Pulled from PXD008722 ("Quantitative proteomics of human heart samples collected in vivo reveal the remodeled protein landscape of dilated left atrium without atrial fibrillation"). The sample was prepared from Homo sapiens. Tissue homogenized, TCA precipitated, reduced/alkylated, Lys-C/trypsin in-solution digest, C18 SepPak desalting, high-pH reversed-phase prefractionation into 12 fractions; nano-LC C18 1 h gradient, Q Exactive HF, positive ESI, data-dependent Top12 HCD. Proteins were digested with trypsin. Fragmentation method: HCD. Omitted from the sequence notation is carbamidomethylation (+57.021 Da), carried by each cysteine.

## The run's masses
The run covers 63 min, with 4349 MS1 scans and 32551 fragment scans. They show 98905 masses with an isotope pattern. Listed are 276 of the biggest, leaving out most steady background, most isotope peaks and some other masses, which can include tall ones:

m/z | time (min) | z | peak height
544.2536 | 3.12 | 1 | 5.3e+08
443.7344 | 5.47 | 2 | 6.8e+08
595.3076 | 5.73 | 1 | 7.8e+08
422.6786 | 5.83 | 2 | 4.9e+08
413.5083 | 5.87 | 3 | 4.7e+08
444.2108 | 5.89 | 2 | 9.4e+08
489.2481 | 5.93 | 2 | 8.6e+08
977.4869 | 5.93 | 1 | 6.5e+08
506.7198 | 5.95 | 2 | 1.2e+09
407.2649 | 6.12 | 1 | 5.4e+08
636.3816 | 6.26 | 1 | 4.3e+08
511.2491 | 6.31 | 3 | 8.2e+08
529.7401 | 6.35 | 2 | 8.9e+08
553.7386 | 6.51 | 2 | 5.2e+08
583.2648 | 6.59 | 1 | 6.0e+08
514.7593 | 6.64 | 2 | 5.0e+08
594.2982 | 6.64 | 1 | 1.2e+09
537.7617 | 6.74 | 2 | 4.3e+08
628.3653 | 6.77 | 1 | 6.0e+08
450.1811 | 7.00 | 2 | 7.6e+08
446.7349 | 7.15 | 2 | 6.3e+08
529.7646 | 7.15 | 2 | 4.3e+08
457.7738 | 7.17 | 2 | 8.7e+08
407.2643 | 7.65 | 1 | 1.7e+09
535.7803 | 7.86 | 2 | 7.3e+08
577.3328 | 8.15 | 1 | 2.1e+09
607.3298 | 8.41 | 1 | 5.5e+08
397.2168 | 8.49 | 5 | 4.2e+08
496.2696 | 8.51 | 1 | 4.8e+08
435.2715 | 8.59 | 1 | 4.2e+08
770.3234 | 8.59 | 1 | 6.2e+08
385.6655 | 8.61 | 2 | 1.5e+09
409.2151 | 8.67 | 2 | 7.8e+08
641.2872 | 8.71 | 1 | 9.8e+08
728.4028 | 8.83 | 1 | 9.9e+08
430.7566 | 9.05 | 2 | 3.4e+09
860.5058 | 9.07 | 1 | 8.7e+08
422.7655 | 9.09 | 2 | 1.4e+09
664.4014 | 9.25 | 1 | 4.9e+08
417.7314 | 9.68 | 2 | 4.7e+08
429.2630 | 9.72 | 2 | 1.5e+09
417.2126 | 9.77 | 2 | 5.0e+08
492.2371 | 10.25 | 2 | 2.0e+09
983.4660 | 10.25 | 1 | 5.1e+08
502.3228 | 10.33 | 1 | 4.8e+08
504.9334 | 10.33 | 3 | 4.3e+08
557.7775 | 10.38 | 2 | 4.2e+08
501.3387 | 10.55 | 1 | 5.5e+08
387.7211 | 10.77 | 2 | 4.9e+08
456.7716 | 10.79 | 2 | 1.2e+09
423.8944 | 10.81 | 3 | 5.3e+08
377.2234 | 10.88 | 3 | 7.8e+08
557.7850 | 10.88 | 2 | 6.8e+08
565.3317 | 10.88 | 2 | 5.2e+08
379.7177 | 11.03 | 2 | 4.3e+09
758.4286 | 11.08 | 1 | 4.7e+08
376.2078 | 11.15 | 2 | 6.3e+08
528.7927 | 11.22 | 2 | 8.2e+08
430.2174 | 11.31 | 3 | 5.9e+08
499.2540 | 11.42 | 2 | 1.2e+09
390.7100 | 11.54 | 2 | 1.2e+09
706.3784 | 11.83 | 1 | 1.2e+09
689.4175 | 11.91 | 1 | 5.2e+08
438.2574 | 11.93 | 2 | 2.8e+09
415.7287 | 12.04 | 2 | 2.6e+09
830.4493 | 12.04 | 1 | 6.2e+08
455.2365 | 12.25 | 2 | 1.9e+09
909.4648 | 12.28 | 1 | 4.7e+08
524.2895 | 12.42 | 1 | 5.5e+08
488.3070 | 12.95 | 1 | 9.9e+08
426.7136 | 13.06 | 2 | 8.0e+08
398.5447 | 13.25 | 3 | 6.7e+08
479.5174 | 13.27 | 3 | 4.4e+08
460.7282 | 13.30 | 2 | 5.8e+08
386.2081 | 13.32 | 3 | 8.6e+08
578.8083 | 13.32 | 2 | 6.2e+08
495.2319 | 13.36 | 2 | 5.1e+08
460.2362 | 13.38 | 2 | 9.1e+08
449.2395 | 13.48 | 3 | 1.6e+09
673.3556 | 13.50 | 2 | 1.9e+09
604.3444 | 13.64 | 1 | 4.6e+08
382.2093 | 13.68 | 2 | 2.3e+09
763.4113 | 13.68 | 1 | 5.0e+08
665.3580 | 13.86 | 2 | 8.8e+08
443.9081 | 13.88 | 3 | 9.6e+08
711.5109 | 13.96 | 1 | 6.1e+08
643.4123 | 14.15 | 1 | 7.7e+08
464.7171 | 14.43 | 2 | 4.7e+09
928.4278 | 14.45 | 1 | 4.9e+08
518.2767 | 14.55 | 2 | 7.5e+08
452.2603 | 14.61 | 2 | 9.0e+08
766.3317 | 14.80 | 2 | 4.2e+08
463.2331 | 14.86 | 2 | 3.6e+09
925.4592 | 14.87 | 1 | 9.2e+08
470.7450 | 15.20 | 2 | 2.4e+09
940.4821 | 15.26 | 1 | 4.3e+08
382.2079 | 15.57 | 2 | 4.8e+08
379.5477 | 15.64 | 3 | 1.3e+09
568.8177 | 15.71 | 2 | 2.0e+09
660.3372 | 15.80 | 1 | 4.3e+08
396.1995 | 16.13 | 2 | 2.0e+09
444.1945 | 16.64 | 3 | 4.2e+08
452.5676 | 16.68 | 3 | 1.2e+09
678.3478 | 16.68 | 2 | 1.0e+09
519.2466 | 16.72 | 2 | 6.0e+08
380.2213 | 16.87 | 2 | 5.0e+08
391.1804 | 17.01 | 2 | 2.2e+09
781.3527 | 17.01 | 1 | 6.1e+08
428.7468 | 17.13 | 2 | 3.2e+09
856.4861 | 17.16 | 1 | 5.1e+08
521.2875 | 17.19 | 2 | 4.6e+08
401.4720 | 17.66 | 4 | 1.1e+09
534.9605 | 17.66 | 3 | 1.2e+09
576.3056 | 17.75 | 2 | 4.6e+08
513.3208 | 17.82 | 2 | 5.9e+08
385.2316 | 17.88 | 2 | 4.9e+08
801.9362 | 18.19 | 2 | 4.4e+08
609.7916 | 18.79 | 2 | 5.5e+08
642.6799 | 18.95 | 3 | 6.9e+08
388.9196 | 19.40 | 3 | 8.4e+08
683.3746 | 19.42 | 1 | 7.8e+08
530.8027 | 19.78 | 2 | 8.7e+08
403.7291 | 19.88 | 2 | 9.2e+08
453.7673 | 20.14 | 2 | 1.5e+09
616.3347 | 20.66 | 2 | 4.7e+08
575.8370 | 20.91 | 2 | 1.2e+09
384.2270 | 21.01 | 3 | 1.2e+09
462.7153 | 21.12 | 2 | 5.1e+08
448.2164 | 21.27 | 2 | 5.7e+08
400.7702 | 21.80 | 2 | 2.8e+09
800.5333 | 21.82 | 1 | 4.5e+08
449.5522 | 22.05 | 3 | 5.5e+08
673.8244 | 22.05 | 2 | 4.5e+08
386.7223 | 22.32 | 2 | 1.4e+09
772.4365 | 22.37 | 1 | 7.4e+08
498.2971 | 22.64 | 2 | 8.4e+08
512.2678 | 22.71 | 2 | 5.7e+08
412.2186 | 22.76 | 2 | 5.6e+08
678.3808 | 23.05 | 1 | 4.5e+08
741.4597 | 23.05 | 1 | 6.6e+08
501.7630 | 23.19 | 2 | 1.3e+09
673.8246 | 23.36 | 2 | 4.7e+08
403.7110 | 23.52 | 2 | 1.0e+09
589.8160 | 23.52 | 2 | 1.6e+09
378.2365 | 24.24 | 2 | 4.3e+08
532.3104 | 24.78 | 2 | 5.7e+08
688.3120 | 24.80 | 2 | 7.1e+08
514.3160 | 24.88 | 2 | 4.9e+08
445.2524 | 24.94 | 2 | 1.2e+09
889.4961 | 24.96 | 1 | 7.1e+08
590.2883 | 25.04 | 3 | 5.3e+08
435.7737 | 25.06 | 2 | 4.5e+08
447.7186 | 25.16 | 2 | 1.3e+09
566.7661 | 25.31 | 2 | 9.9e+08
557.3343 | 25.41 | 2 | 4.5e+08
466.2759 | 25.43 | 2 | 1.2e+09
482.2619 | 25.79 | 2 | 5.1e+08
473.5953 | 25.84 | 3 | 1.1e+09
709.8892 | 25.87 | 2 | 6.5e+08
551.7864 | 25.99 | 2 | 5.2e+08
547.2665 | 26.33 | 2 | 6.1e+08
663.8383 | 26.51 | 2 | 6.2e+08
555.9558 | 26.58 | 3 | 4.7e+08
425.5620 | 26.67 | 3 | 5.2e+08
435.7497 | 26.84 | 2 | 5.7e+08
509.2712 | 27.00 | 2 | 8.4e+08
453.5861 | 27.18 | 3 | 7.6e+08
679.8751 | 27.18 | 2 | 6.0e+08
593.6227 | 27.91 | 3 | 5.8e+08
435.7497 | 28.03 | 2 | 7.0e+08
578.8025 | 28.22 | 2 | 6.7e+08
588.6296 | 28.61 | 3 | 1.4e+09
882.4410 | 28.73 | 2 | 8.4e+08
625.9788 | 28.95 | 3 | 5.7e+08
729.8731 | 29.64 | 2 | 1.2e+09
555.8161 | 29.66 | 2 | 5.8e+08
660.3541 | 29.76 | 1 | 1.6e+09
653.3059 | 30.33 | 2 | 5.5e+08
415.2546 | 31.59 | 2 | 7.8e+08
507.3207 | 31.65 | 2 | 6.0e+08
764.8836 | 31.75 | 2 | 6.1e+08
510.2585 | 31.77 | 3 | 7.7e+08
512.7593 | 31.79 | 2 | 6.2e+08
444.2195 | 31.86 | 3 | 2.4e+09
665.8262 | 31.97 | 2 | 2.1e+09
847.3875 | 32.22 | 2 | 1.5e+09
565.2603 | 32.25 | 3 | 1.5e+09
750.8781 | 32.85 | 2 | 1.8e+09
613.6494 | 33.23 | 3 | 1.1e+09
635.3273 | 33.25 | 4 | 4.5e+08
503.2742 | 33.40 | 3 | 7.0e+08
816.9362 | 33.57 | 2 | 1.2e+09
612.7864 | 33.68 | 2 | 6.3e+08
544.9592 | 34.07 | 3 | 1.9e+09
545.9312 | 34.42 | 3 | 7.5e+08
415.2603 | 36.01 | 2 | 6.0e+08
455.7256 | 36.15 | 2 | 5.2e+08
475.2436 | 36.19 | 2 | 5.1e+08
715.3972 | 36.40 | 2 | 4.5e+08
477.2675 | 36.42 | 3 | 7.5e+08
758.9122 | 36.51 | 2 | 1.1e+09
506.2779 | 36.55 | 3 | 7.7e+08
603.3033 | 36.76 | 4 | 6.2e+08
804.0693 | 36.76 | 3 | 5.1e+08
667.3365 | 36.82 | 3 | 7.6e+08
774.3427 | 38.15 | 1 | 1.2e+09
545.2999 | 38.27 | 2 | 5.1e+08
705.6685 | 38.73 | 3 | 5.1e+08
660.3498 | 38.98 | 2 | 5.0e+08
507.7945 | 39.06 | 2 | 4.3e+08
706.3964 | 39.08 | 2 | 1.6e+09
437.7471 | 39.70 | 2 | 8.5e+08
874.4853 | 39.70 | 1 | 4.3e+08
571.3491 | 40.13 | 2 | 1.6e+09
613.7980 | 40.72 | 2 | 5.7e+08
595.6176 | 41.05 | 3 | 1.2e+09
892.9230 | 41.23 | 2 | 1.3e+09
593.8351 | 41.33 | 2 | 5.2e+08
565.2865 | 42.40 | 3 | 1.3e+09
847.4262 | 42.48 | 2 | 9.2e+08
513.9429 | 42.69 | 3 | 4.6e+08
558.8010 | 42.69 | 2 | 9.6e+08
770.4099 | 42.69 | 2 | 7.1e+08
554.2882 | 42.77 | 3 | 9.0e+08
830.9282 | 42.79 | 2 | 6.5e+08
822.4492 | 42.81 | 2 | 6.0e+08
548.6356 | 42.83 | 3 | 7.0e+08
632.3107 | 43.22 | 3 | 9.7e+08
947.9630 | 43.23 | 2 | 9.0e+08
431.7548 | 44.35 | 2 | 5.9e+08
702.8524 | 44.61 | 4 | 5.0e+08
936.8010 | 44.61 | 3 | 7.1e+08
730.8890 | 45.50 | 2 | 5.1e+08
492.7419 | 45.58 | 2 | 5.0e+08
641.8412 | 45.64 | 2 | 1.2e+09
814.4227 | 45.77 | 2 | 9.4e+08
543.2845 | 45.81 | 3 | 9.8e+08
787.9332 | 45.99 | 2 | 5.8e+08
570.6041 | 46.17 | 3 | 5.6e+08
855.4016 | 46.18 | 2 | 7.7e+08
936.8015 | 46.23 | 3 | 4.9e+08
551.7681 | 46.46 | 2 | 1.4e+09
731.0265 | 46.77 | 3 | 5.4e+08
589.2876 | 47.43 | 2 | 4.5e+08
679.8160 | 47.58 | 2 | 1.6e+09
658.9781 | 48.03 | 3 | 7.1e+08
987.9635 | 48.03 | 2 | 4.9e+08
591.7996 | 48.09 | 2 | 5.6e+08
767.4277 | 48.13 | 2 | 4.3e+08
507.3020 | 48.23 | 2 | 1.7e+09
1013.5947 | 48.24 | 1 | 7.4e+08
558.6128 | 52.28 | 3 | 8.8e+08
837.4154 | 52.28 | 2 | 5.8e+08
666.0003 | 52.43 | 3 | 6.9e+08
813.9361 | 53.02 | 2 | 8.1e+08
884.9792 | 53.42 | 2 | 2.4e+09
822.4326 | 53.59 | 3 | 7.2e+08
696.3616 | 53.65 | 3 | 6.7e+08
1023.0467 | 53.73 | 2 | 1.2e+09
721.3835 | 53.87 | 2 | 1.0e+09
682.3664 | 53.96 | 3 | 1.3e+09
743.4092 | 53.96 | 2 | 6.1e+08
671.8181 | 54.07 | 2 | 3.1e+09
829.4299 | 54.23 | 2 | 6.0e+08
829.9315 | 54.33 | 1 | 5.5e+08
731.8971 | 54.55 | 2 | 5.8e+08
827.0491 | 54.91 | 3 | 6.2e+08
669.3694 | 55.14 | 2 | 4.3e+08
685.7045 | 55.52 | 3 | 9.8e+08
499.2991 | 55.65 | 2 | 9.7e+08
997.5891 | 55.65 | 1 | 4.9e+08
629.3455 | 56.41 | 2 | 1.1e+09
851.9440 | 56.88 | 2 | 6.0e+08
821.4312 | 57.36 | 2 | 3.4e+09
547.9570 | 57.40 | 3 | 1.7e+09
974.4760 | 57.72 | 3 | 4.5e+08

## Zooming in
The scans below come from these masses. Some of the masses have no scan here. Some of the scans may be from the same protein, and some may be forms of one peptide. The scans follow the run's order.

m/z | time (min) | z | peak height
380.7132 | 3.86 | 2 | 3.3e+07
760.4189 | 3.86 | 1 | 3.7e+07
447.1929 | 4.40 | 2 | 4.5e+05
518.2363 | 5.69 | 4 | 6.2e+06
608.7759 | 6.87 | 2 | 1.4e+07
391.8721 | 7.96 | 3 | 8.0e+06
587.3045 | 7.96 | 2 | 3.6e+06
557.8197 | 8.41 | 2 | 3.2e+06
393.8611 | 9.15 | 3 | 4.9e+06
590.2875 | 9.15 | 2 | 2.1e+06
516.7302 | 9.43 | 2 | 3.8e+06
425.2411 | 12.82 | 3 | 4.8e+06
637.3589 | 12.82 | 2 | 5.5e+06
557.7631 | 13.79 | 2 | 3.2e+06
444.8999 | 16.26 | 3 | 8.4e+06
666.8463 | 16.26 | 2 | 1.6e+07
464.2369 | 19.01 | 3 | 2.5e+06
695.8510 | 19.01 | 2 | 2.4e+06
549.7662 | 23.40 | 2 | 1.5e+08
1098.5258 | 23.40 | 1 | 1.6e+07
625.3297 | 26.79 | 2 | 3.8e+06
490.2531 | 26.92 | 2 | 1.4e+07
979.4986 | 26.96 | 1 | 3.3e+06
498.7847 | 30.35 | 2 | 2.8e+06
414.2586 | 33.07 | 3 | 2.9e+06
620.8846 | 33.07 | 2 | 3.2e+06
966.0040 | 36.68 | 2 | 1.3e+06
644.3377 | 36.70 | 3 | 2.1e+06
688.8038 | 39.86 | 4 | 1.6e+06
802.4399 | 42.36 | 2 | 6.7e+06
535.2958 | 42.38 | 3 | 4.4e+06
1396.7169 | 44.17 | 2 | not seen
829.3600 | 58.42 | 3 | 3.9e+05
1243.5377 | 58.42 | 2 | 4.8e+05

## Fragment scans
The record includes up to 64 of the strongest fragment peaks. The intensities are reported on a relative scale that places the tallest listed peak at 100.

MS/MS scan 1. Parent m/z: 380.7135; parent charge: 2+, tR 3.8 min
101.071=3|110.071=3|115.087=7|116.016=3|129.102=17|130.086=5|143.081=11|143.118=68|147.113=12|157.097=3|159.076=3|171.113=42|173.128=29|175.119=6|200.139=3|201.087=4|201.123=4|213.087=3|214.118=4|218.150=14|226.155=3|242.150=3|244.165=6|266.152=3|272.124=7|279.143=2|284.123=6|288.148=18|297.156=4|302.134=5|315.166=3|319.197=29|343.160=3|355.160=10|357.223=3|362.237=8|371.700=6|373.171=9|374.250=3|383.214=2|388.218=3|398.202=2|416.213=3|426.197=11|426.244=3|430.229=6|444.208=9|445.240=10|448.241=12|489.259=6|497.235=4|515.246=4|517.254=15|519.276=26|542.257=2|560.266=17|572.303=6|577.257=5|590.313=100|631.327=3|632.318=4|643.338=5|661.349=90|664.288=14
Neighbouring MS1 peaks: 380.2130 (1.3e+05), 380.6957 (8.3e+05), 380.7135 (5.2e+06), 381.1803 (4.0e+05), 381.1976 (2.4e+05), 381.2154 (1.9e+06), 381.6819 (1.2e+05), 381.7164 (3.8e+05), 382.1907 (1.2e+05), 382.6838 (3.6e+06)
Interpretation: VAAAETAK
Certainty: 0.99
From: Dystrophin (DMD, P11532) (or a close relative)
Fragment ions:
y1	147.11
y2	218.15
y3	319.20
y4	448.24
y5	519.28
y6	590.31
y7	661.35
b2	171.11
b3	242.15
y1-18	129.10
y1-17	130.09
y2-18	200.14
y2-17	201.12
y4-18	430.23
y6-18	572.30
y7-18	643.34
a2	143.12
AA-28 internal	115.09
AA internal	143.08
AE internal	201.09
AAA internal	214.12
AAE internal	272.12
AET-18 internal	284.12
AET internal	302.13
AAAE internal	343.16
Further peaks fit a co-eluting peptide: TVDGPSGK, charge 2, m/z 380.70; its peaks: b4 373.17, y4 388.22, y5 445.24, y6 560.27

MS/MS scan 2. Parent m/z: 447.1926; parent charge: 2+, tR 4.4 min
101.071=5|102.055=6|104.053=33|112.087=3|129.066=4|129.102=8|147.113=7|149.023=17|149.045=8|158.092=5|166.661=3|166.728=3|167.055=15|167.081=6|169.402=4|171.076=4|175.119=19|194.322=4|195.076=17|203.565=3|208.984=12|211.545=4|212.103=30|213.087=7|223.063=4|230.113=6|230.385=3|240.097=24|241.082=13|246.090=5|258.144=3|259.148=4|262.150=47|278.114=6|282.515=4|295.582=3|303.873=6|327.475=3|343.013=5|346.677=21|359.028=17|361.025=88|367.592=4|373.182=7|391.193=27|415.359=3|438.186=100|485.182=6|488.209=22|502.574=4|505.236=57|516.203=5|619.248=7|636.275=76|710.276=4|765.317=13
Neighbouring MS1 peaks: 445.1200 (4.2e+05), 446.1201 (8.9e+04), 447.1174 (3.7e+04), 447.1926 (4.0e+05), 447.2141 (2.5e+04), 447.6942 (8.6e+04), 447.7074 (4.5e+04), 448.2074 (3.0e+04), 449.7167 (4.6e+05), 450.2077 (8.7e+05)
Interpretation: QEMNESR
Certainty: 0.99
From: Peripherin (PRPH, P41219)
Fragment ions:
y1	175.12
y2	262.15
y3	391.19
y4	505.24
y5	636.28
y6	765.32
y1-17	158.09
y3-18	373.18
y4-17	488.21
y5-17	619.25
b2-18	240.10
b2-17	241.08
b4-18	485.18
a1	101.07
a2	230.11
prec-18^2	438.19
MN internal	246.09
imm(E)	102.06
imm(M)	104.05
imm(R-17)	112.09

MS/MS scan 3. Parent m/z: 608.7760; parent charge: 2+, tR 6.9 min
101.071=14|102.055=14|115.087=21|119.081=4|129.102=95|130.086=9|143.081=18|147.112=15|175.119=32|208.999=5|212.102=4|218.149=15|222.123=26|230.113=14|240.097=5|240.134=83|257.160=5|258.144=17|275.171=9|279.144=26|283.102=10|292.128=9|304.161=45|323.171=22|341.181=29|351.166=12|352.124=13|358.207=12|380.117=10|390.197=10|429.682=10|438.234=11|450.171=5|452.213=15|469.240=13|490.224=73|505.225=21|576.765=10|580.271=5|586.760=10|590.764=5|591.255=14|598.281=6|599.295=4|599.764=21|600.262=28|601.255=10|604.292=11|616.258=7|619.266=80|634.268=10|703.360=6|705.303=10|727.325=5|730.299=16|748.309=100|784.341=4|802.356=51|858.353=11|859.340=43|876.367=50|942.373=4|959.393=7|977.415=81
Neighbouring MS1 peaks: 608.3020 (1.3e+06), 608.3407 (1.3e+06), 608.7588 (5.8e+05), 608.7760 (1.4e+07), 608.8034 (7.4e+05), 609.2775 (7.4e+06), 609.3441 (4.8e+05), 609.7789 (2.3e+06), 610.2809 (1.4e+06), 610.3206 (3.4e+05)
Interpretation: (pyro)-QKTQEEGEER
Certainty: 0.99
From: Diablo IAP-binding mitochondrial protein (DIABLO, Q9NR28)
Fragment ions:
y1	175.12
y2	304.16
y4	490.22
y5	619.27
y6	748.31
y7	876.37
y8	977.42
b2	240.13
b3	341.18
b4	469.24
b5	598.28
b6	727.33
b7	784.34
y5-18	601.26
y6-18	730.30
y7-18	858.35
y7-17	859.34
y7-18^2	429.68
b2-18	222.12
b3-18	323.17
b4-17	452.21
b5-18	580.27
prec-18^2	599.76
prec-17^2	600.26
TQ-18 internal	212.10
TQ internal	230.11
KTQ internal	358.21
imm(Q)	101.07
imm(E)	102.06

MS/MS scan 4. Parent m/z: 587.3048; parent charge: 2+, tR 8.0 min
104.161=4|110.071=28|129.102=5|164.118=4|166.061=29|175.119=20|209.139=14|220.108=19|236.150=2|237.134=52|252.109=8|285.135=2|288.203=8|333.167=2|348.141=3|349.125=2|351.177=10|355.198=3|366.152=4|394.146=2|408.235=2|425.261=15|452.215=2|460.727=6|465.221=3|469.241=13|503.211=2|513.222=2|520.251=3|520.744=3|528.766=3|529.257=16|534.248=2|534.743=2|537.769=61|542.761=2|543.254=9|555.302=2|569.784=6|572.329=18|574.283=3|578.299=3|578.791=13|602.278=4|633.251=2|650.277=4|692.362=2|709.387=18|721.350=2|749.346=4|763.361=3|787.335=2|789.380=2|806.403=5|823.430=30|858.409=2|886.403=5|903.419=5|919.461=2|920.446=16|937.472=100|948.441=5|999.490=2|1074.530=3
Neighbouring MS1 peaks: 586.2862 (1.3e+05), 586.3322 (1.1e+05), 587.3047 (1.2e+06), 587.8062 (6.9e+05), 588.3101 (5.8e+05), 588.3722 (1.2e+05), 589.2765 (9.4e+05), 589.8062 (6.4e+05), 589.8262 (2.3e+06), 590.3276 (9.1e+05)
Interpretation: VHNNHFHIR
Certainty: 0.99
From: Actin-binding LIM protein 3 (ABLIM3, O94929)
Fragment ions:
y1	175.12
y2	288.20
y3	425.26
y4	572.33
y5	709.39
y5^2	355.20
y6	823.43
y7	937.47
y7^2	469.24
y8	1074.53
y8^2	537.77
b2	237.13
b3	351.18
b4	465.22
b5	602.28
b6	749.35
b7	886.40
b8	999.49
y3-17	408.24
y4-17	555.30
y5-17	692.36
y6-17	806.40
y7-17	920.45
y7-17^2	460.73
y8-17^2	529.26
b3-18	333.17
a2	209.14
a5	574.28
a6	721.35
a7	858.41
prec-18^2	578.30
prec-17^2	578.79
HN internal	252.11
HF internal	285.14
HNN internal	366.15
HNNH internal	503.21
NNHF internal	513.22
imm(H)	110.07

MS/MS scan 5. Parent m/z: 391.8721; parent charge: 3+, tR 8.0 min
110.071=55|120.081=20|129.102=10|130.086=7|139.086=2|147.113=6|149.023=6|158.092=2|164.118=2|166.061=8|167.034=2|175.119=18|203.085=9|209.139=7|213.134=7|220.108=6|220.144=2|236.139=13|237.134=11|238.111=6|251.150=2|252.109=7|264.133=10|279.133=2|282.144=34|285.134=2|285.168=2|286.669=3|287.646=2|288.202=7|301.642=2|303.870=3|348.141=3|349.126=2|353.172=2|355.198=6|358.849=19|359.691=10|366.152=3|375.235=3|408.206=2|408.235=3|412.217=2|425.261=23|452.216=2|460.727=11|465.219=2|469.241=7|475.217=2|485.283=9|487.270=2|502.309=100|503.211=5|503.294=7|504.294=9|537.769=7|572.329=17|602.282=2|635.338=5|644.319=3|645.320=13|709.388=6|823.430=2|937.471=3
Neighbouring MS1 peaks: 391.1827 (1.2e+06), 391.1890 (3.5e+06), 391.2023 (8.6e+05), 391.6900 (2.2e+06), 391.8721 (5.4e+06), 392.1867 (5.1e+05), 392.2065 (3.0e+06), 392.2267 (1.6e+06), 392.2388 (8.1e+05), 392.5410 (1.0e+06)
The same neutral mass as scan 4, in a different charge state and at about the same time. Recurring here: that scan's y3, y4, y5, y5^2, y6, y7, y7^2 and y8^2.
Interpretation: VHNNHFHIR
Certainty: 0.99
From: Actin-binding LIM protein 3 (ABLIM3, O94929)
Fragment ions:
y1	175.12
y2	288.20
y3	425.26
y3^2	213.13
y4	572.33
y4^2	286.67
y5	709.39
y5^2	355.20
y6	823.43
y6^2	412.22
y7	937.47
y7^2	469.24
y8^2	537.77
y8^3	358.85
b2	237.13
b4	465.22
b5	602.28
b5^2	301.64
y1-17	158.09
y3-17	408.24
y7-17^2	460.73
a2	209.14
HNN internal	366.15
HNNH internal	503.21
imm(H)	110.07
imm(F)	120.08

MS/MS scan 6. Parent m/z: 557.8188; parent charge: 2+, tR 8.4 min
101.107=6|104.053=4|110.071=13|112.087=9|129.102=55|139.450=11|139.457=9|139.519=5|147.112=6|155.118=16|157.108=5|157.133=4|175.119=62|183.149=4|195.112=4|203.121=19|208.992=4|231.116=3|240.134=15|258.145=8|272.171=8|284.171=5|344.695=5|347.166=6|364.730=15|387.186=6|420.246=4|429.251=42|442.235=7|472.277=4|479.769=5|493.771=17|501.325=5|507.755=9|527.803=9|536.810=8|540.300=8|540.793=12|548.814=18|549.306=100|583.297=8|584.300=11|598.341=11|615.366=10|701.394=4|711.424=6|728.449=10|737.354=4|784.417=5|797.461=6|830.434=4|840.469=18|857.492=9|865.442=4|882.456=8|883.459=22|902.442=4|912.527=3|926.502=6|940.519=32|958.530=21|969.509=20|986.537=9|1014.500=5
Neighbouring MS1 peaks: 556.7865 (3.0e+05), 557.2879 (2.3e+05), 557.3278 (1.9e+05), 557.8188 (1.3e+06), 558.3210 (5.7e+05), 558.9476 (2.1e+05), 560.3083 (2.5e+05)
Interpretation: KEELNAVRR
Certainty: 0.99
From: Dystrophin (DMD, P11532)
Fragment ions:
y1	175.12
y4	501.33
y5	615.37
y6	728.45
y6^2	364.73
y7	857.49
y7^2	429.25
y8	986.54
y8^2	493.77
b2	258.15
b3	387.19
b7	784.42
b8	940.52
y1-18	157.11
y5-17	598.34
y6-17	711.42
y7-17	840.47
y7-18^2	420.25
y8-17	969.51
b2-18	240.13
a1	101.11
a8	912.53
prec-18^2	548.81
prec-17^2	549.31
imm(R-17)	112.09

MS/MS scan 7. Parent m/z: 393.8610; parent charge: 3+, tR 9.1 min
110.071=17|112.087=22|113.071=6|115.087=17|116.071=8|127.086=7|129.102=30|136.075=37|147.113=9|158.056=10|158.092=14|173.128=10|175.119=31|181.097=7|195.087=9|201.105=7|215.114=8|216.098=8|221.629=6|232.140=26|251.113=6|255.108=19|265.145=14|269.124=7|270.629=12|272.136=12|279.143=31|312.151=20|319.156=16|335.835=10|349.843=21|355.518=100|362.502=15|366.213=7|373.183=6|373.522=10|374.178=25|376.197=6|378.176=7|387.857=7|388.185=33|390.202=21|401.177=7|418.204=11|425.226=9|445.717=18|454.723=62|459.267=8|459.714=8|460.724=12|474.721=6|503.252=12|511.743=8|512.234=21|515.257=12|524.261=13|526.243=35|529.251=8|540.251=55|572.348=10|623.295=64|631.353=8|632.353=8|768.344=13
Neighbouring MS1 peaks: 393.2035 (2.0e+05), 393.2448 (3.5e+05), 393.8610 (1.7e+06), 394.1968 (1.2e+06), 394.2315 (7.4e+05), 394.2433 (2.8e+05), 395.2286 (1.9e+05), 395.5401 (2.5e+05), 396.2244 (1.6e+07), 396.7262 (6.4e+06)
Interpretation: DRERPMYGR
Certainty: 0.99
From: Emerin (EMD, P50402)
Fragment ions:
y1	175.12
y2	232.14
y4	526.24
y5	623.30
y5^2	312.15
y6^2	390.20
y7^2	454.72
y8^3	355.52
b2	272.14
b3	401.18
b4^2	279.14
b7^2	474.72
y1-17	158.09
y2-17	215.11
y3-17	378.18
y7-18^2	445.72
y8-17^2	524.26
b2-17	255.11
b4-17	540.25
b4-17^2	270.63
b5-17^2	319.16
b6-17	768.34
a3	373.18
prec-18^3	387.86
prec-17^3	388.19
imm(R-17)	112.09
imm(Y)	136.08

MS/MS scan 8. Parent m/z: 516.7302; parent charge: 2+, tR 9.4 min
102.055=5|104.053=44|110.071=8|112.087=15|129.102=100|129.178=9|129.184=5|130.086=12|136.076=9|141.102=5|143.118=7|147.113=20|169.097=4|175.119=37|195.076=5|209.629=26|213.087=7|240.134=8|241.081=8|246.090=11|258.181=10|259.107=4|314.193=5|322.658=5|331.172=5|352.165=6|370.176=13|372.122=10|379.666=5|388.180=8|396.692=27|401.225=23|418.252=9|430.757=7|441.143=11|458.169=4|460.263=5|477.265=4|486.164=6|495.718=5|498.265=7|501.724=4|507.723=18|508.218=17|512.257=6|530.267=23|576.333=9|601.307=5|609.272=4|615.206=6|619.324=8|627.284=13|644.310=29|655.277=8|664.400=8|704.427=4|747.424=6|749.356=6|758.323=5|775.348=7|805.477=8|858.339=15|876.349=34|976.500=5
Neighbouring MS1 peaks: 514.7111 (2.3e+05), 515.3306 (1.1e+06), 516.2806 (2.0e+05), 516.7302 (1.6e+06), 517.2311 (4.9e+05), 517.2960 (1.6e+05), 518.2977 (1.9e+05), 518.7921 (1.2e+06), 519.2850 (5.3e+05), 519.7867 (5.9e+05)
Interpretation: (pyro)-QEMNESRR
Certainty: 0.99
From: Peripherin (PRPH, P41219)
Fragment ions:
y1	175.12
y3	418.25
y5^2	331.17
y6^2	396.69
b2	241.08
b3	372.12
b4	486.16
b5	615.21
b7	858.34
y2-17	314.19
y3-17	401.23
y4-17	530.27
y5-17	644.31
y5-17^2	322.66
y6-17	775.35
y6-17^2	388.18
a2	213.09
a4	458.17
prec-18^2	507.72
prec-17^2	508.22
imm(E)	102.06
imm(M)	104.05
imm(R-17)	112.09
Further peaks fit a co-eluting peptide: LNTKVTGATK, charge 2, m/z 516.81; its peaks: y1 147.11, y5 477.27, y6 576.33, y7 704.43, y8 805.48

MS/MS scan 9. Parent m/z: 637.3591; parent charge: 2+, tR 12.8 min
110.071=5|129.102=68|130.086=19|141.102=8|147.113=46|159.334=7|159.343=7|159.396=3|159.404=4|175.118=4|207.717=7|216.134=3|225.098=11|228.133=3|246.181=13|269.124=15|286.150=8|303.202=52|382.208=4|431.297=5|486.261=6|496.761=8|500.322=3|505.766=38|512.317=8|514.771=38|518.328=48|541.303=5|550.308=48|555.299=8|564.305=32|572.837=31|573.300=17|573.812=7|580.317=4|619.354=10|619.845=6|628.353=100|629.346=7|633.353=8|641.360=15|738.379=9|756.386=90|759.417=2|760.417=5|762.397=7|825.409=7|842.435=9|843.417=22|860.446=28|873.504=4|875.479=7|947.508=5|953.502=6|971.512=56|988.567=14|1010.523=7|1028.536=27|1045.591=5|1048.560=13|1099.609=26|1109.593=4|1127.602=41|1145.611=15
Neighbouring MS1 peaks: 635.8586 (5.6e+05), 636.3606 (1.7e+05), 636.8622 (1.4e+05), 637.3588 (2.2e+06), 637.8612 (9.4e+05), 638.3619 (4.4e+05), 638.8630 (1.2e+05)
Interpretation: ERLLEDSKGVK
Certainty: 0.99
From: Dystrophin (DMD, P11532)
Fragment ions:
y1	147.11
y2	246.18
y3	303.20
y4	431.30
y5	518.33
y6	633.35
y7	762.40
y8	875.48
y9	988.57
y10^2	572.84
b2	286.15
b4	512.32
b5	641.36
b6	756.39
b7	843.42
b8	971.51
b8^2	486.26
b9	1028.54
b9^2	514.77
b10	1127.60
b10^2	564.31
y1-18	129.10
y1-17	130.09
y5-18	500.32
b2-17	269.12
b3-17	382.21
b6-18	738.38
b7-18	825.41
b8-18	953.50
b9-18	1010.52
b9-18^2	505.77
b10-18	1109.59
b10-18^2	555.30
a10	1099.61
prec-18^2	628.35
SK internal	216.13

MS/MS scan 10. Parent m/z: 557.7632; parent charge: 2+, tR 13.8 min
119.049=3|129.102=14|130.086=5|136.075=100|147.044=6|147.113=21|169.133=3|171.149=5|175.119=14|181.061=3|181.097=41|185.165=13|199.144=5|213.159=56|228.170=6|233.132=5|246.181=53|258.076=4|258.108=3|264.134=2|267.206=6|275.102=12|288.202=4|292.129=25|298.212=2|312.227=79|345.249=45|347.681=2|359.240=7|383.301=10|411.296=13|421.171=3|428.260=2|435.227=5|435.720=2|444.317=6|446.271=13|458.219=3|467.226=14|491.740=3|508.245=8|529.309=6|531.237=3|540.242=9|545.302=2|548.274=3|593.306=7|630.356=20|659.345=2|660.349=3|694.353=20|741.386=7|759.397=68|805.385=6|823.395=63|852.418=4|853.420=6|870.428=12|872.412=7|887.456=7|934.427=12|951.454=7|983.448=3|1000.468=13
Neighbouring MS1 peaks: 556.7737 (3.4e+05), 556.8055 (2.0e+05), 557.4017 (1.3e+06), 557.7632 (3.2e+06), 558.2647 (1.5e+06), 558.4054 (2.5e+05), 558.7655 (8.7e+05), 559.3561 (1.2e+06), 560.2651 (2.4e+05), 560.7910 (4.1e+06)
Interpretation: YQETM(ox)SAIR
Certainty: 0.99
From: Dystrophin (DMD, P11532)
Fragment ions:
y1	175.12
y2	288.20
y3	359.24
y4	446.27
y5	593.31
y6	694.35
y6^2	347.68
y7	823.40
y8	951.45
b2	292.13
b3	421.17
y4-18	428.26
y5-64	529.31
y6-64	630.36
y7-64	759.40
y7-18	805.39
y8-64	887.46
y8-17	934.43
y8-18^2	467.23
b2-17	275.10
a2	264.13
imm(Y)	136.08

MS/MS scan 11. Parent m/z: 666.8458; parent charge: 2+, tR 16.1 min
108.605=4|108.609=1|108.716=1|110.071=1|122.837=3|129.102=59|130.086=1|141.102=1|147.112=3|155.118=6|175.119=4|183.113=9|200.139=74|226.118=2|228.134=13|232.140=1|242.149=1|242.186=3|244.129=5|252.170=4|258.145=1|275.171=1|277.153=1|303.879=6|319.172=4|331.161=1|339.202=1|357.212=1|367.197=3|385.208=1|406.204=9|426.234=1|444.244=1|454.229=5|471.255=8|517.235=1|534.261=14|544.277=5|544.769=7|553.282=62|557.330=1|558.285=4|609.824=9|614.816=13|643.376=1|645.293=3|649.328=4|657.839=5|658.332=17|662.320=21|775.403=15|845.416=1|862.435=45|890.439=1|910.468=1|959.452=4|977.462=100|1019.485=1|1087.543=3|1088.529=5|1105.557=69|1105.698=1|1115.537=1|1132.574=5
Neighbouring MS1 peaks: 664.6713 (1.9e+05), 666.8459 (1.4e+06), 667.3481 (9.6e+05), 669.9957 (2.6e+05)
Interpretation: NIKDSLQQSSGR
Certainty: 0.99
From: Dystrophin (DMD, P11532)
Fragment ions:
y1	175.12
y2	232.14
y3	319.17
y4	406.20
y5	534.26
y6	662.32
y7	775.40
y8	862.44
y9	977.46
y10	1105.56
y10^2	553.28
y11^2	609.82
b2	228.13
b4	471.26
b5	558.29
y5-17	517.24
y6-17	645.29
y8-17	845.42
y9-18	959.45
y10-18	1087.54
y10-17	1088.53
y10-18^2	544.28
y10-17^2	544.77
b3-17	339.20
b4-17	454.23
b8-17	910.47
a2	200.14
prec-18^2	657.84
prec-17^2	658.33
LQ internal	242.15
IK internal	242.19
KD internal	244.13
KDS internal	331.16
IKD internal	357.21
IKDS internal	444.24

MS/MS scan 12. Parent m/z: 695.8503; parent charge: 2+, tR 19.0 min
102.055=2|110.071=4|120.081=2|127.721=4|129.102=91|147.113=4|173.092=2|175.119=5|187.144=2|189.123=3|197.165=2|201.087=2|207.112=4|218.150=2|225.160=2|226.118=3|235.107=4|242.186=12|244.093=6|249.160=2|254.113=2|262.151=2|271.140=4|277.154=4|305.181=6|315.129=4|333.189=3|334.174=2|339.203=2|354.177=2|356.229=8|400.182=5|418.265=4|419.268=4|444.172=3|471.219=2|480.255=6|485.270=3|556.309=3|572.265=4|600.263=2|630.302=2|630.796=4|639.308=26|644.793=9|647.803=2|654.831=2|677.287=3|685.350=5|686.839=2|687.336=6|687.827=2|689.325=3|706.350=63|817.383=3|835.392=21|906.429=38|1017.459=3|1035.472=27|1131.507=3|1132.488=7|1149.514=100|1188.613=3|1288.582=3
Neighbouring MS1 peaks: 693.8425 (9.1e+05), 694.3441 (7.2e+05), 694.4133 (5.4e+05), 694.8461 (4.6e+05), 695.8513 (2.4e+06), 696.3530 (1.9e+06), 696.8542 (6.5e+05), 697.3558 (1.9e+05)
Interpretation: IKNEAEPEFASR
Certainty: 0.99
From: Dystrophin (DMD, P11532)
Fragment ions:
y1	175.12
y2	262.15
y3	333.19
y4	480.26
y6	706.35
y7	835.39
y8	906.43
y9	1035.47
y10	1149.51
y11^2	639.31
b2	242.19
b3	356.23
b4	485.27
b5	556.31
b6	685.35
y6-17	689.33
y7-18	817.38
y9-18	1017.46
y10-18	1131.51
y10-17	1132.49
y11-18^2	630.30
y11-17^2	630.80
b2-17	225.16
b3-17	339.20
b6-18^2	334.17
prec-18^2	686.84
prec-17^2	687.34
EA-28 internal	173.09
EA internal	201.09
NE internal	244.09
NEA internal	315.13
NEAE internal	444.17
imm(E)	102.06
imm(F)	120.08

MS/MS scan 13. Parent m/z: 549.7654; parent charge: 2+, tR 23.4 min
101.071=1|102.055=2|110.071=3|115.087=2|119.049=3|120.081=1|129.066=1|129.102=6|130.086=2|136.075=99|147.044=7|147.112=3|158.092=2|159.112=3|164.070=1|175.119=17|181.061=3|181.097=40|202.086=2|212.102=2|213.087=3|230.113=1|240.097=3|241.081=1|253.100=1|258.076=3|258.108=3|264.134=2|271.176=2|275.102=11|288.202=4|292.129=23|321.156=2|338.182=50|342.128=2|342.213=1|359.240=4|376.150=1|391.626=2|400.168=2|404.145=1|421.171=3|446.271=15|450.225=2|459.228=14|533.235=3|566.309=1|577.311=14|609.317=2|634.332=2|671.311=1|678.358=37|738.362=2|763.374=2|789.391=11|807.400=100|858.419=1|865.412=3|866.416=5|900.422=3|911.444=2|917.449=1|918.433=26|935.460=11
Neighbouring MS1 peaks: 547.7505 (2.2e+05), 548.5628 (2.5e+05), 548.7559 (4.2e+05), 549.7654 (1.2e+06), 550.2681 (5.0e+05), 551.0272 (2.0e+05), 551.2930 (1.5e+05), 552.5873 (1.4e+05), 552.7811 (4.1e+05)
Compared with scan 10, this peptide measures about 16.00 Da lighter. The peaks in common include scan 10's b2, b3, y1, y2, y3 and y4. Moved by the same mass: that scan's y5 to 577.31, y6 to 678.36, y7 to 807.40, y8 to 935.46.
Interpretation: YQETMSAIR
Certainty: 0.99
From: Dystrophin (DMD, P11532)
Fragment ions:
y1	175.12
y2	288.20
y3	359.24
y4	446.27
y5	577.31
y6	678.36
y7	807.40
y8	935.46
b2	292.13
b3	421.17
y1-17	158.09
y2-17	271.18
y3-17	342.21
y7-18	789.39
y8-18	917.45
y8-17	918.43
y8-18^2	459.23
b2-17	275.10
b3-17	404.15
a2	264.13
QE-28 internal	230.11
QE-18 internal	240.10
QE internal	258.11
imm(Q)	101.07
imm(E)	102.06
imm(Y)	136.08

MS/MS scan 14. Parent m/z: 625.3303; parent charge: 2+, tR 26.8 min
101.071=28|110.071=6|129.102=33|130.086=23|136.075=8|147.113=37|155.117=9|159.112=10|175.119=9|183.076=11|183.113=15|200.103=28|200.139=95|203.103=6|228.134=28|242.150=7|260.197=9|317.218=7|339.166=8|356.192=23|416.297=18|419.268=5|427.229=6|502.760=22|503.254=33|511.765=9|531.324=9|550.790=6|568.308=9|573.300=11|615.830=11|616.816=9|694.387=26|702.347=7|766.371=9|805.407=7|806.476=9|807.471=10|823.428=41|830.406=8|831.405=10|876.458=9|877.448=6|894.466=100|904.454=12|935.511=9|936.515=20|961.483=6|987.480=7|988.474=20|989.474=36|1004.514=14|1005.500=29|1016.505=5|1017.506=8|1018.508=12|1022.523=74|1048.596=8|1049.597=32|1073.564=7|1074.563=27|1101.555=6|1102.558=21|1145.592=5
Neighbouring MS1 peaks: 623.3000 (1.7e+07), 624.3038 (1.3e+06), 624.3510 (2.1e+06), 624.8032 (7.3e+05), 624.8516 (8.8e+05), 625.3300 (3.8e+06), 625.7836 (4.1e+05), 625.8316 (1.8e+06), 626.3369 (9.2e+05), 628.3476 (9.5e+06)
Interpretation: NLQAEYDRLK
Certainty: 0.99
From: Dystrophin (DMD, P11532)
Fragment ions:
y1	147.11
y2	260.20
y3	416.30
y4	531.32
y5	694.39
y6	823.43
y7	894.47
y8	1022.52
y8^2	511.77
y9^2	568.31
b2	228.13
b3	356.19
b4	427.23
y1-18	129.10
y1-17	130.09
y7-18	876.46
y8-18	1004.51
y8-17	1005.50
y8-18^2	502.76
y8-17^2	503.25
b3-17	339.17
a2	200.14
prec-17^2	616.82
QA internal	200.10
LQ internal	242.15
imm(Q)	101.07
imm(Y)	136.08

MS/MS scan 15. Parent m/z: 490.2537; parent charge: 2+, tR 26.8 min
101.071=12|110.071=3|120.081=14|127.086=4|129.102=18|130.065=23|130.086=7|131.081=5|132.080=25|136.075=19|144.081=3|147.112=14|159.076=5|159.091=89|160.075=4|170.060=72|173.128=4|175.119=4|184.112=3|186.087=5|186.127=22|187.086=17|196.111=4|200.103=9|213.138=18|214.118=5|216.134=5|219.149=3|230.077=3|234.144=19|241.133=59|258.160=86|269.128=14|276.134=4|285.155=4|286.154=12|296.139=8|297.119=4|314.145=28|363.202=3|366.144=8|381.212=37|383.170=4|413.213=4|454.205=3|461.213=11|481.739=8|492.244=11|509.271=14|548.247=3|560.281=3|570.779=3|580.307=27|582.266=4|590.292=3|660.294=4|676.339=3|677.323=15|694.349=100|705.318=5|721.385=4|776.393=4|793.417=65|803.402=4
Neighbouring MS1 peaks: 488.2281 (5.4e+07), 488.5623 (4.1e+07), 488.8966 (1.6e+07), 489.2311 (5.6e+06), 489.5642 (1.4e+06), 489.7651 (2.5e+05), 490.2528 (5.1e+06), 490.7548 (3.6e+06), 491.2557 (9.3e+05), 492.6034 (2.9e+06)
Interpretation: WVNAQFSK
Certainty: 0.99
From: Dystrophin (DMD, P11532)
Fragment ions:
y1	147.11
y2	234.14
y3	381.21
y4	509.27
y5	580.31
y6	694.35
y7	793.42
b2	286.15
y1-18	129.10
y1-17	130.09
y2-18	216.13
y3-18	363.20
y4-17	492.24
y6-18	676.34
y6-17	677.32
y7-17	776.39
b3-17	383.17
b4-17	454.21
b5-17	582.27
a2	258.16
prec-17^2	481.74
NA internal	186.09
AQ internal	200.10
VN internal	214.12
QF internal	276.13
VNA internal	285.16
NAQ internal	314.15
VNAQ internal	413.21
NAQF internal	461.21
imm(Q)	101.07
imm(F)	120.08
imm(W)	159.09

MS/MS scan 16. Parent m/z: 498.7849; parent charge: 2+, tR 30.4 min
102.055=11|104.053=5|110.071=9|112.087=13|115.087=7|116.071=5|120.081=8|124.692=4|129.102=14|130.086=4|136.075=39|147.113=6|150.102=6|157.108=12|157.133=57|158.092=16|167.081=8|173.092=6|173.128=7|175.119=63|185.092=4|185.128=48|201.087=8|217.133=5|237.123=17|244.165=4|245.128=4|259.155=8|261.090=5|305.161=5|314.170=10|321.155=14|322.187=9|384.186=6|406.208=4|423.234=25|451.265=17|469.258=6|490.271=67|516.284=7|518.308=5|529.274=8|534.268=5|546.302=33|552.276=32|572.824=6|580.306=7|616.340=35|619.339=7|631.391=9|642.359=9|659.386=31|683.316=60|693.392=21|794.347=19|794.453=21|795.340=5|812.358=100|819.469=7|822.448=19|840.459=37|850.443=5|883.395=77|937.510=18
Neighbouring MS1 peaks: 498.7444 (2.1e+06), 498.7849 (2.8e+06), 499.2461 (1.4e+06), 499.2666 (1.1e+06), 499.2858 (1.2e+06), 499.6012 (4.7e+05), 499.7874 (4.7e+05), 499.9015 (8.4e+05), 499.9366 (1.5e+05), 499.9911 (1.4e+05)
Interpretation: RFIELYR
Certainty: 0.99
From: Coiled-coil domain-containing protein 93 (CCDC93, Q567U6)
Fragment ions:
y1	175.12
y3	451.27
y4	580.31
y5	693.39
y6	840.46
b4	546.30
b5	659.39
b6	822.45
y1-18	157.11
y1-17	158.09
y2-17	321.16
b4-17	529.27
b5-17	642.36
a4	518.31
a5	631.39
a6	794.45
prec-17^2	490.27
imm(E)	102.06
imm(R-17)	112.09
imm(F)	120.08
imm(Y)	136.08
Further peaks fit a co-eluting peptide: LAEMETFR, charge 2, m/z 498.74; its peaks: b2 185.13, b3 314.17, y2 322.19, y3 423.23, y4 552.28, y5 683.32, y6 812.36, y7 883.40

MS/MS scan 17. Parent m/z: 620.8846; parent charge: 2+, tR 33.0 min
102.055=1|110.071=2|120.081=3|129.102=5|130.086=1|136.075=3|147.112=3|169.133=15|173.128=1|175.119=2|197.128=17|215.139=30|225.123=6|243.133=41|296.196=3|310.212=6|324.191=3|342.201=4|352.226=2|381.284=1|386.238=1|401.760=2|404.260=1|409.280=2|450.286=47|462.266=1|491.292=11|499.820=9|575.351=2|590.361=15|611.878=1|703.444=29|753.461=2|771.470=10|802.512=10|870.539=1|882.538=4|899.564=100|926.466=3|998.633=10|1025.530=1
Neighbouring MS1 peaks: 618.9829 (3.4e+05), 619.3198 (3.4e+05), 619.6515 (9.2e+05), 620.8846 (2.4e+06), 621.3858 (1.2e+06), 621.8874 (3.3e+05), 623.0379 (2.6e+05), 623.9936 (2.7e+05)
Interpretation: EIVPVLVSTRK
Certainty: 0.99
From: Acetyl-CoA acetyltransferase, cytosolic (ACAT2, Q9BWD1)
Fragment ions:
y1	147.11
y3	404.26
y4	491.29
y5	590.36
y6	703.44
y6^2	352.23
y7	802.51
y7^2	401.76
y8	899.56
y8^2	450.29
y9	998.63
y9^2	499.82
b2	243.13
b3	342.20
y1-18	129.10
y1-17	130.09
y8-17	882.54
b2-18	225.12
b3-18	324.19
a1	102.06
a2	215.14
prec-18^2	611.88
VP-28 internal	169.13
VP internal	197.13
VPV internal	296.20
IVP internal	310.21
IVPV internal	409.28

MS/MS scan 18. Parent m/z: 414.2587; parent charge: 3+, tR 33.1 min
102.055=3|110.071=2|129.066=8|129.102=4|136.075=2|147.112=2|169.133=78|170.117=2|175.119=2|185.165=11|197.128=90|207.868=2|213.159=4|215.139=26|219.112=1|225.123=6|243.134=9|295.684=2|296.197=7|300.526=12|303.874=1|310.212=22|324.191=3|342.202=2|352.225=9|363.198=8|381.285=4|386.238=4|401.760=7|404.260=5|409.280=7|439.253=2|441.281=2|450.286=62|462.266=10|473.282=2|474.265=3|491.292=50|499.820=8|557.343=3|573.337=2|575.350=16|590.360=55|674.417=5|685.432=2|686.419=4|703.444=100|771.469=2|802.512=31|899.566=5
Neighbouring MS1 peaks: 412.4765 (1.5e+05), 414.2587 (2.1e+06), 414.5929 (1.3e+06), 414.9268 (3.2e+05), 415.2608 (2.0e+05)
Same neutral mass as scan 17, at another charge and at about the same time. Recurring here: that scan's y5, y6, y6^2, y7, y7^2, y8, y8^2 and y9^2.
Interpretation: EIVPVLVSTRK
Certainty: 0.99
From: Acetyl-CoA acetyltransferase, cytosolic (ACAT2, Q9BWD1)
Fragment ions:
y1	147.11
y3	404.26
y4	491.29
y5	590.36
y5^2	295.68
y6	703.44
y6^2	352.23
y7	802.51
y7^2	401.76
y8	899.57
y8^2	450.29
y8^3	300.53
y9^2	499.82
b2	243.13
b3	342.20
b4	439.25
y1-18	129.10
y4-18	473.28
y4-17	474.27
y5-17	573.34
y6-18	685.43
y6-17	686.42
y8-18^2	441.28
b2-18	225.12
b3-18	324.19
a1	102.06
a2	215.14
VP-28 internal	169.13
IV-28 internal	185.17
VP internal	197.13
IV internal	213.16
VPV internal	296.20
IVP internal	310.21
IVPV internal	409.28

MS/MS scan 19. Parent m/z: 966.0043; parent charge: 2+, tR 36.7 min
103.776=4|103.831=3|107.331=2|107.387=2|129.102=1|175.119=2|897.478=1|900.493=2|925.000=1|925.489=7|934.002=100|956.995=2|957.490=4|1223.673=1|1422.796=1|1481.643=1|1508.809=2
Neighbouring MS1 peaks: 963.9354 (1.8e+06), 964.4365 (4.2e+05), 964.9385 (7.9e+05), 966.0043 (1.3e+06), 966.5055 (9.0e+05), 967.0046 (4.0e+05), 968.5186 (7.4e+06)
Interpretation: RQLLQEEVGAVGVETM(ox)R
Certainty: 0.90
From: Probable D-lactate dehydrogenase, mitochondrial (LDHD, Q86WU2)
Fragment ions:
y1	175.12
b7	897.48
b11	1223.67
b14	1508.81
prec-64^2	934.00
prec-18^2	957.00
prec-17^2	957.49

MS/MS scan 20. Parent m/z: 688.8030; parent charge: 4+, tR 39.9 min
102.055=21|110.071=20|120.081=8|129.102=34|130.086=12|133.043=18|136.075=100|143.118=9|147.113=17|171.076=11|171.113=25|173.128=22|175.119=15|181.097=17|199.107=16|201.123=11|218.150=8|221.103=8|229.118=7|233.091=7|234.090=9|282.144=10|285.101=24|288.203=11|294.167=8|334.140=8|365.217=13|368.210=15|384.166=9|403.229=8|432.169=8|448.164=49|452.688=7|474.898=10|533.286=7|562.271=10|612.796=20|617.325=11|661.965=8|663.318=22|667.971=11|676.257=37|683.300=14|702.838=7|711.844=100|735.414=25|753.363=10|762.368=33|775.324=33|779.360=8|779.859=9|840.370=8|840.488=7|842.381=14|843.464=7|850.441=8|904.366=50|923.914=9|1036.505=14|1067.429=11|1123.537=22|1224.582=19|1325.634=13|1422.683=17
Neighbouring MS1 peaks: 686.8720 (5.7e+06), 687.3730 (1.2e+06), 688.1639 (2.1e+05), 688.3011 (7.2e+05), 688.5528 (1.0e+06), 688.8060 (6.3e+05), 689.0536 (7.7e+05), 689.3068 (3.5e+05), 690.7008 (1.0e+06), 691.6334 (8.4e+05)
Interpretation: M(ox)HYPMVEYCTPTTSGEDVRDFAK picked at isotope +2
Certainty: 0.98
From: Dystrophin (DMD, P11532)
Fragment ions:
y1	147.11
y2	218.15
y3	365.22
y6	735.41
y6^2	368.21
y7	850.44
y9	1036.51
y10	1123.54
y10^2	562.27
y11	1224.58
y11^2	612.80
y12	1325.63
y12^2	663.32
y13	1422.68
y13^2	711.84
y13^3	474.90
y14^2	762.37
y15^2	842.38
y16^2	923.91
b2	285.10
b3	448.16
b5	676.26
b6	775.32
b7	904.37
b7^2	452.69
b8	1067.43
y1-18	129.10
y1-17	130.09
y2-17	201.12
y13-18^2	702.84
y14-18^2	753.36
b2-64	221.10
b3-64	384.17
b7-64	840.37
TP-28 internal	171.11
TP-18 internal	181.10
TP internal	199.11
VE internal	229.12
DFA internal	334.14
imm(E)	102.06
imm(H)	110.07
imm(F)	120.08
imm(C(cam))	133.04
imm(Y)	136.08

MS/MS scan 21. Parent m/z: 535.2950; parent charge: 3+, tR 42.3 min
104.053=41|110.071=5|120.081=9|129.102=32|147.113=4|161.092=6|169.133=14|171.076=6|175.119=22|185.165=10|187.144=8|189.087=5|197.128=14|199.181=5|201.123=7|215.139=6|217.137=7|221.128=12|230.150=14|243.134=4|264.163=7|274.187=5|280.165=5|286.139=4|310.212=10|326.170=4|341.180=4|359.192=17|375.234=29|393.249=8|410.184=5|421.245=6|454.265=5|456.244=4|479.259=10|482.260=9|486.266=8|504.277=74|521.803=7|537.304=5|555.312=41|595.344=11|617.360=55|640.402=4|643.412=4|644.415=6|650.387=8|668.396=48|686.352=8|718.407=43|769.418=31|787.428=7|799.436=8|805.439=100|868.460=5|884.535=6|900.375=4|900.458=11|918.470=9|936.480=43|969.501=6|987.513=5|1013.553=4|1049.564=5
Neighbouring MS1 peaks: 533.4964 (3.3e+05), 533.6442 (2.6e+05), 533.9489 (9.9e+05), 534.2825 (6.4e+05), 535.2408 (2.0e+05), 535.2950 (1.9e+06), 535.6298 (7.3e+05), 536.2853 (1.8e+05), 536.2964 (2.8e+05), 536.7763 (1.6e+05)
Interpretation: TKEPVIMSTLETVR
Certainty: 0.99
From: Dystrophin (DMD, P11532)
Fragment ions:
y1	175.12
y2	274.19
y3	375.23
y4	504.28
y5	617.36
y6	718.41
y7	805.44
y8	936.48
y9	1049.56
b2	230.15
b3	359.19
b4	456.24
b5	555.31
b6	668.40
b7	799.44
b9	987.51
y4-18	486.27
y7-18	787.43
y8-18	918.47
b3-18	341.18
b5-18	537.30
b6-18	650.39
b8-18	868.46
b9-18	969.50
a6	640.40
ST-28 internal	161.09
PV-28 internal	169.13
ST-18 internal	171.08
TL-28 internal	187.14
ST internal	189.09
PV internal	197.13
TV internal	201.12
TL internal	215.14
LE internal	243.13
PVI internal	310.21
EPV internal	326.17
KEPV internal	454.27
imm(M)	104.05

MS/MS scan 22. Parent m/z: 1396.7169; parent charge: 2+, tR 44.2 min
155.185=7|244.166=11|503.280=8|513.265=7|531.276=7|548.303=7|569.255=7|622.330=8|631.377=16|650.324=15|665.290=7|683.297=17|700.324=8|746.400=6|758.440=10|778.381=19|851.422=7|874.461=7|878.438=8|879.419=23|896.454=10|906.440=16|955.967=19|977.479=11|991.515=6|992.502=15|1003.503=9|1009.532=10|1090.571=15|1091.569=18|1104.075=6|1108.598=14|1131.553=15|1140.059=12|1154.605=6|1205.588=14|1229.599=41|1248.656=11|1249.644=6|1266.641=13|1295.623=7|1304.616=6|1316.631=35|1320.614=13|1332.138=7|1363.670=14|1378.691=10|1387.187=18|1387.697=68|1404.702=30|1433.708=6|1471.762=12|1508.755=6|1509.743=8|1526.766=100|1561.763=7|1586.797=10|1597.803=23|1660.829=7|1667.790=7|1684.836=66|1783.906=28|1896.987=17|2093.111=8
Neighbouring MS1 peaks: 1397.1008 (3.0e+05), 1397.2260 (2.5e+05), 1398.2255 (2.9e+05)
Interpretation: QLNETGGPVLVSAPISPEEQDKLENK
Certainty: 0.99
From: Dystrophin (DMD, P11532)
Fragment ions:
y4	503.28
y5	631.38
y6	746.40
y7	874.46
y8	1003.50
y10	1229.60
y11	1316.63
y13	1526.77
y14	1597.80
y15	1684.84
y16	1783.91
y17	1896.99
y19	2093.11
y21^2	1104.08
y22^2	1154.61
b7	700.32
b10	1009.53
b11	1108.60
b24^2	1266.64
y13-18	1508.76
y13-17	1509.74
b5-17	569.26
b7-17	683.30
b9-18	878.44
b9-17	879.42
b10-18	991.52
b10-17	992.50
b11-17	1091.57
b13-18	1248.66
b13-17	1249.64

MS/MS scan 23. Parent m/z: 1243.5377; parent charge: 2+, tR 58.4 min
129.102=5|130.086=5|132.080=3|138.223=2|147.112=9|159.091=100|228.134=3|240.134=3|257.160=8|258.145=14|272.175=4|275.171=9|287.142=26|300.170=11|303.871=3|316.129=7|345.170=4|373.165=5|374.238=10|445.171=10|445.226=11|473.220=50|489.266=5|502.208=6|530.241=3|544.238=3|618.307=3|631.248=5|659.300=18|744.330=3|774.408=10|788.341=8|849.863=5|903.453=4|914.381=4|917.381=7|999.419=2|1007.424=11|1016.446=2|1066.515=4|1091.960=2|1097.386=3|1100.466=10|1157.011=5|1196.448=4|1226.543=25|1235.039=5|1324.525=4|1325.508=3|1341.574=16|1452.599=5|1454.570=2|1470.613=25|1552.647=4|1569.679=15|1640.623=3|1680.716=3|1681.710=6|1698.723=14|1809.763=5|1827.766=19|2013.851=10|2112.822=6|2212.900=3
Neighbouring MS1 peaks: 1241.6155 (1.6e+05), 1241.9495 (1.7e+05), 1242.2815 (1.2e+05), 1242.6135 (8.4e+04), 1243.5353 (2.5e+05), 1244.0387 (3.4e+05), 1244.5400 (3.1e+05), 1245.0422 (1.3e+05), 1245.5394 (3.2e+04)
Interpretation: (ac)-MLWWEEVEDCYEREDVQK
Certainty: 0.99
From: Dystrophin (DMD, P11532)
Fragment ions:
y1	147.11
y2	275.17
y3	374.24
y4	489.27
y5	618.31
y6	774.41
y7	903.45
y8	1066.52
y9	1226.54
y10	1341.57
y11	1470.61
y12	1569.68
y13	1698.72
y13^2	849.86
y14	1827.77
y14^2	914.38
y15	2013.85
y15^2	1007.42
y16^2	1100.47
y17^2	1157.01
b2	287.14
b3	473.22
b4	659.30
b5	788.34
b6	917.38
b7	1016.45
b15	2112.82
y1-18	129.10
y1-17	130.09
y2-18	257.16
y2-17	258.15
y11-18	1452.60
y12-17	1552.65
y13-18	1680.72
y13-17	1681.71
y14-18	1809.76
y16-17^2	1091.96
a3	445.23
VQ internal	228.13
LW-28 internal	272.18
LW internal	300.17
WE internal	316.13
WW-28 internal	345.17
WW internal	373.17
WEE internal	445.17
WWE internal	502.21
WEEV internal	544.24
WWEE internal	631.25
imm(W)	159.09

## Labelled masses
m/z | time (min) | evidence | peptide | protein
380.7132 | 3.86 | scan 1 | VAAAETAK | DMD (or a close relative)
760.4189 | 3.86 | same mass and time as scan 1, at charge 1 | VAAAETAK | DMD (or a close relative)
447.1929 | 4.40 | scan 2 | QEMNESR | PRPH
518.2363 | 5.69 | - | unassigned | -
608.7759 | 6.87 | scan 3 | (pyro)-QKTQEEGEER | DIABLO
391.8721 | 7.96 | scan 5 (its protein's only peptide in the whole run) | VHNNHFHIR | ABLIM3 (rests on one peptide)
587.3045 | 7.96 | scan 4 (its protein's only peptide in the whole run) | VHNNHFHIR | ABLIM3 (rests on one peptide)
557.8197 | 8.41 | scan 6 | KEELNAVRR | DMD
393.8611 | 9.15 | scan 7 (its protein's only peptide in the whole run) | DRERPMYGR | EMD (rests on one peptide)
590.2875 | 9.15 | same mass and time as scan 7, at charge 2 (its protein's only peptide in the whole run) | DRERPMYGR | EMD (rests on one peptide)
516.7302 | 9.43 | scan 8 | (pyro)-QEMNESRR | PRPH
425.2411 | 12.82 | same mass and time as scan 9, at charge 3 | ERLLEDSKGVK | DMD
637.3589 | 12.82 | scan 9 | ERLLEDSKGVK | DMD
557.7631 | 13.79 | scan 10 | YQETM(ox)SAIR | DMD
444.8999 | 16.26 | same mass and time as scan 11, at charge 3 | NIKDSLQQSSGR | DMD
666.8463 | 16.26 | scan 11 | NIKDSLQQSSGR | DMD
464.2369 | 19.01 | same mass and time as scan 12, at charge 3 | IKNEAEPEFASR | DMD
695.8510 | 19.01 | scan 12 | IKNEAEPEFASR | DMD
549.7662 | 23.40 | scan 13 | YQETMSAIR | DMD
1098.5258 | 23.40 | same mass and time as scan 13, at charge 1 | YQETMSAIR | DMD
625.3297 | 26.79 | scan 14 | NLQAEYDRLK | DMD
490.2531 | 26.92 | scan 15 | WVNAQFSK | DMD
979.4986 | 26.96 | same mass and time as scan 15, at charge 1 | WVNAQFSK | DMD
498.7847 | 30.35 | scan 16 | RFIELYR | CCDC93
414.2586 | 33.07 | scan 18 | EIVPVLVSTRK | ACAT2
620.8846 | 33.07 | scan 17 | EIVPVLVSTRK | ACAT2
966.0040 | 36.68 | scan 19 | RQLLQEEVGAVGVETM(ox)R | LDHD
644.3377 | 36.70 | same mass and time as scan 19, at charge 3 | RQLLQEEVGAVGVETM(ox)R | LDHD
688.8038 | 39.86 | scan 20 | M(ox)HYPMVEYCTPTTSGEDVRDFAK picked at isotope +2 | DMD
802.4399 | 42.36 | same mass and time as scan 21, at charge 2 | TKEPVIMSTLETVR | DMD
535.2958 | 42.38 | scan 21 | TKEPVIMSTLETVR | DMD
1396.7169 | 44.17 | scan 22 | QLNETGGPVLVSAPISPEEQDKLENK | DMD
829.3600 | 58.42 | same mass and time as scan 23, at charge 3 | (ac)-MLWWEEVEDCYEREDVQK | DMD
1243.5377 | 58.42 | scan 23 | (ac)-MLWWEEVEDCYEREDVQK | DMD

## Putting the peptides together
- Scans 1, 6, 9, 10, 11, 12, 13, 14, 15, 20, 21, 22 and 23: 12 peptides of Dystrophin (DMD, P11532). These scans cover residues 1-18, 24-31, 944-952, 1115-1126, 1923-1931, 2040-2051, 2269-2294, 2722-2732, 2857-2870, 3301-3308, 3352-3374 and 3519-3528 of its 3685 residues. 1 of the peptides could also come from a close relative.
- Scans 2 and 8: 2 peptides of Peripherin (PRPH, P41219). These scans cover residues 310-317 of its 470 residues.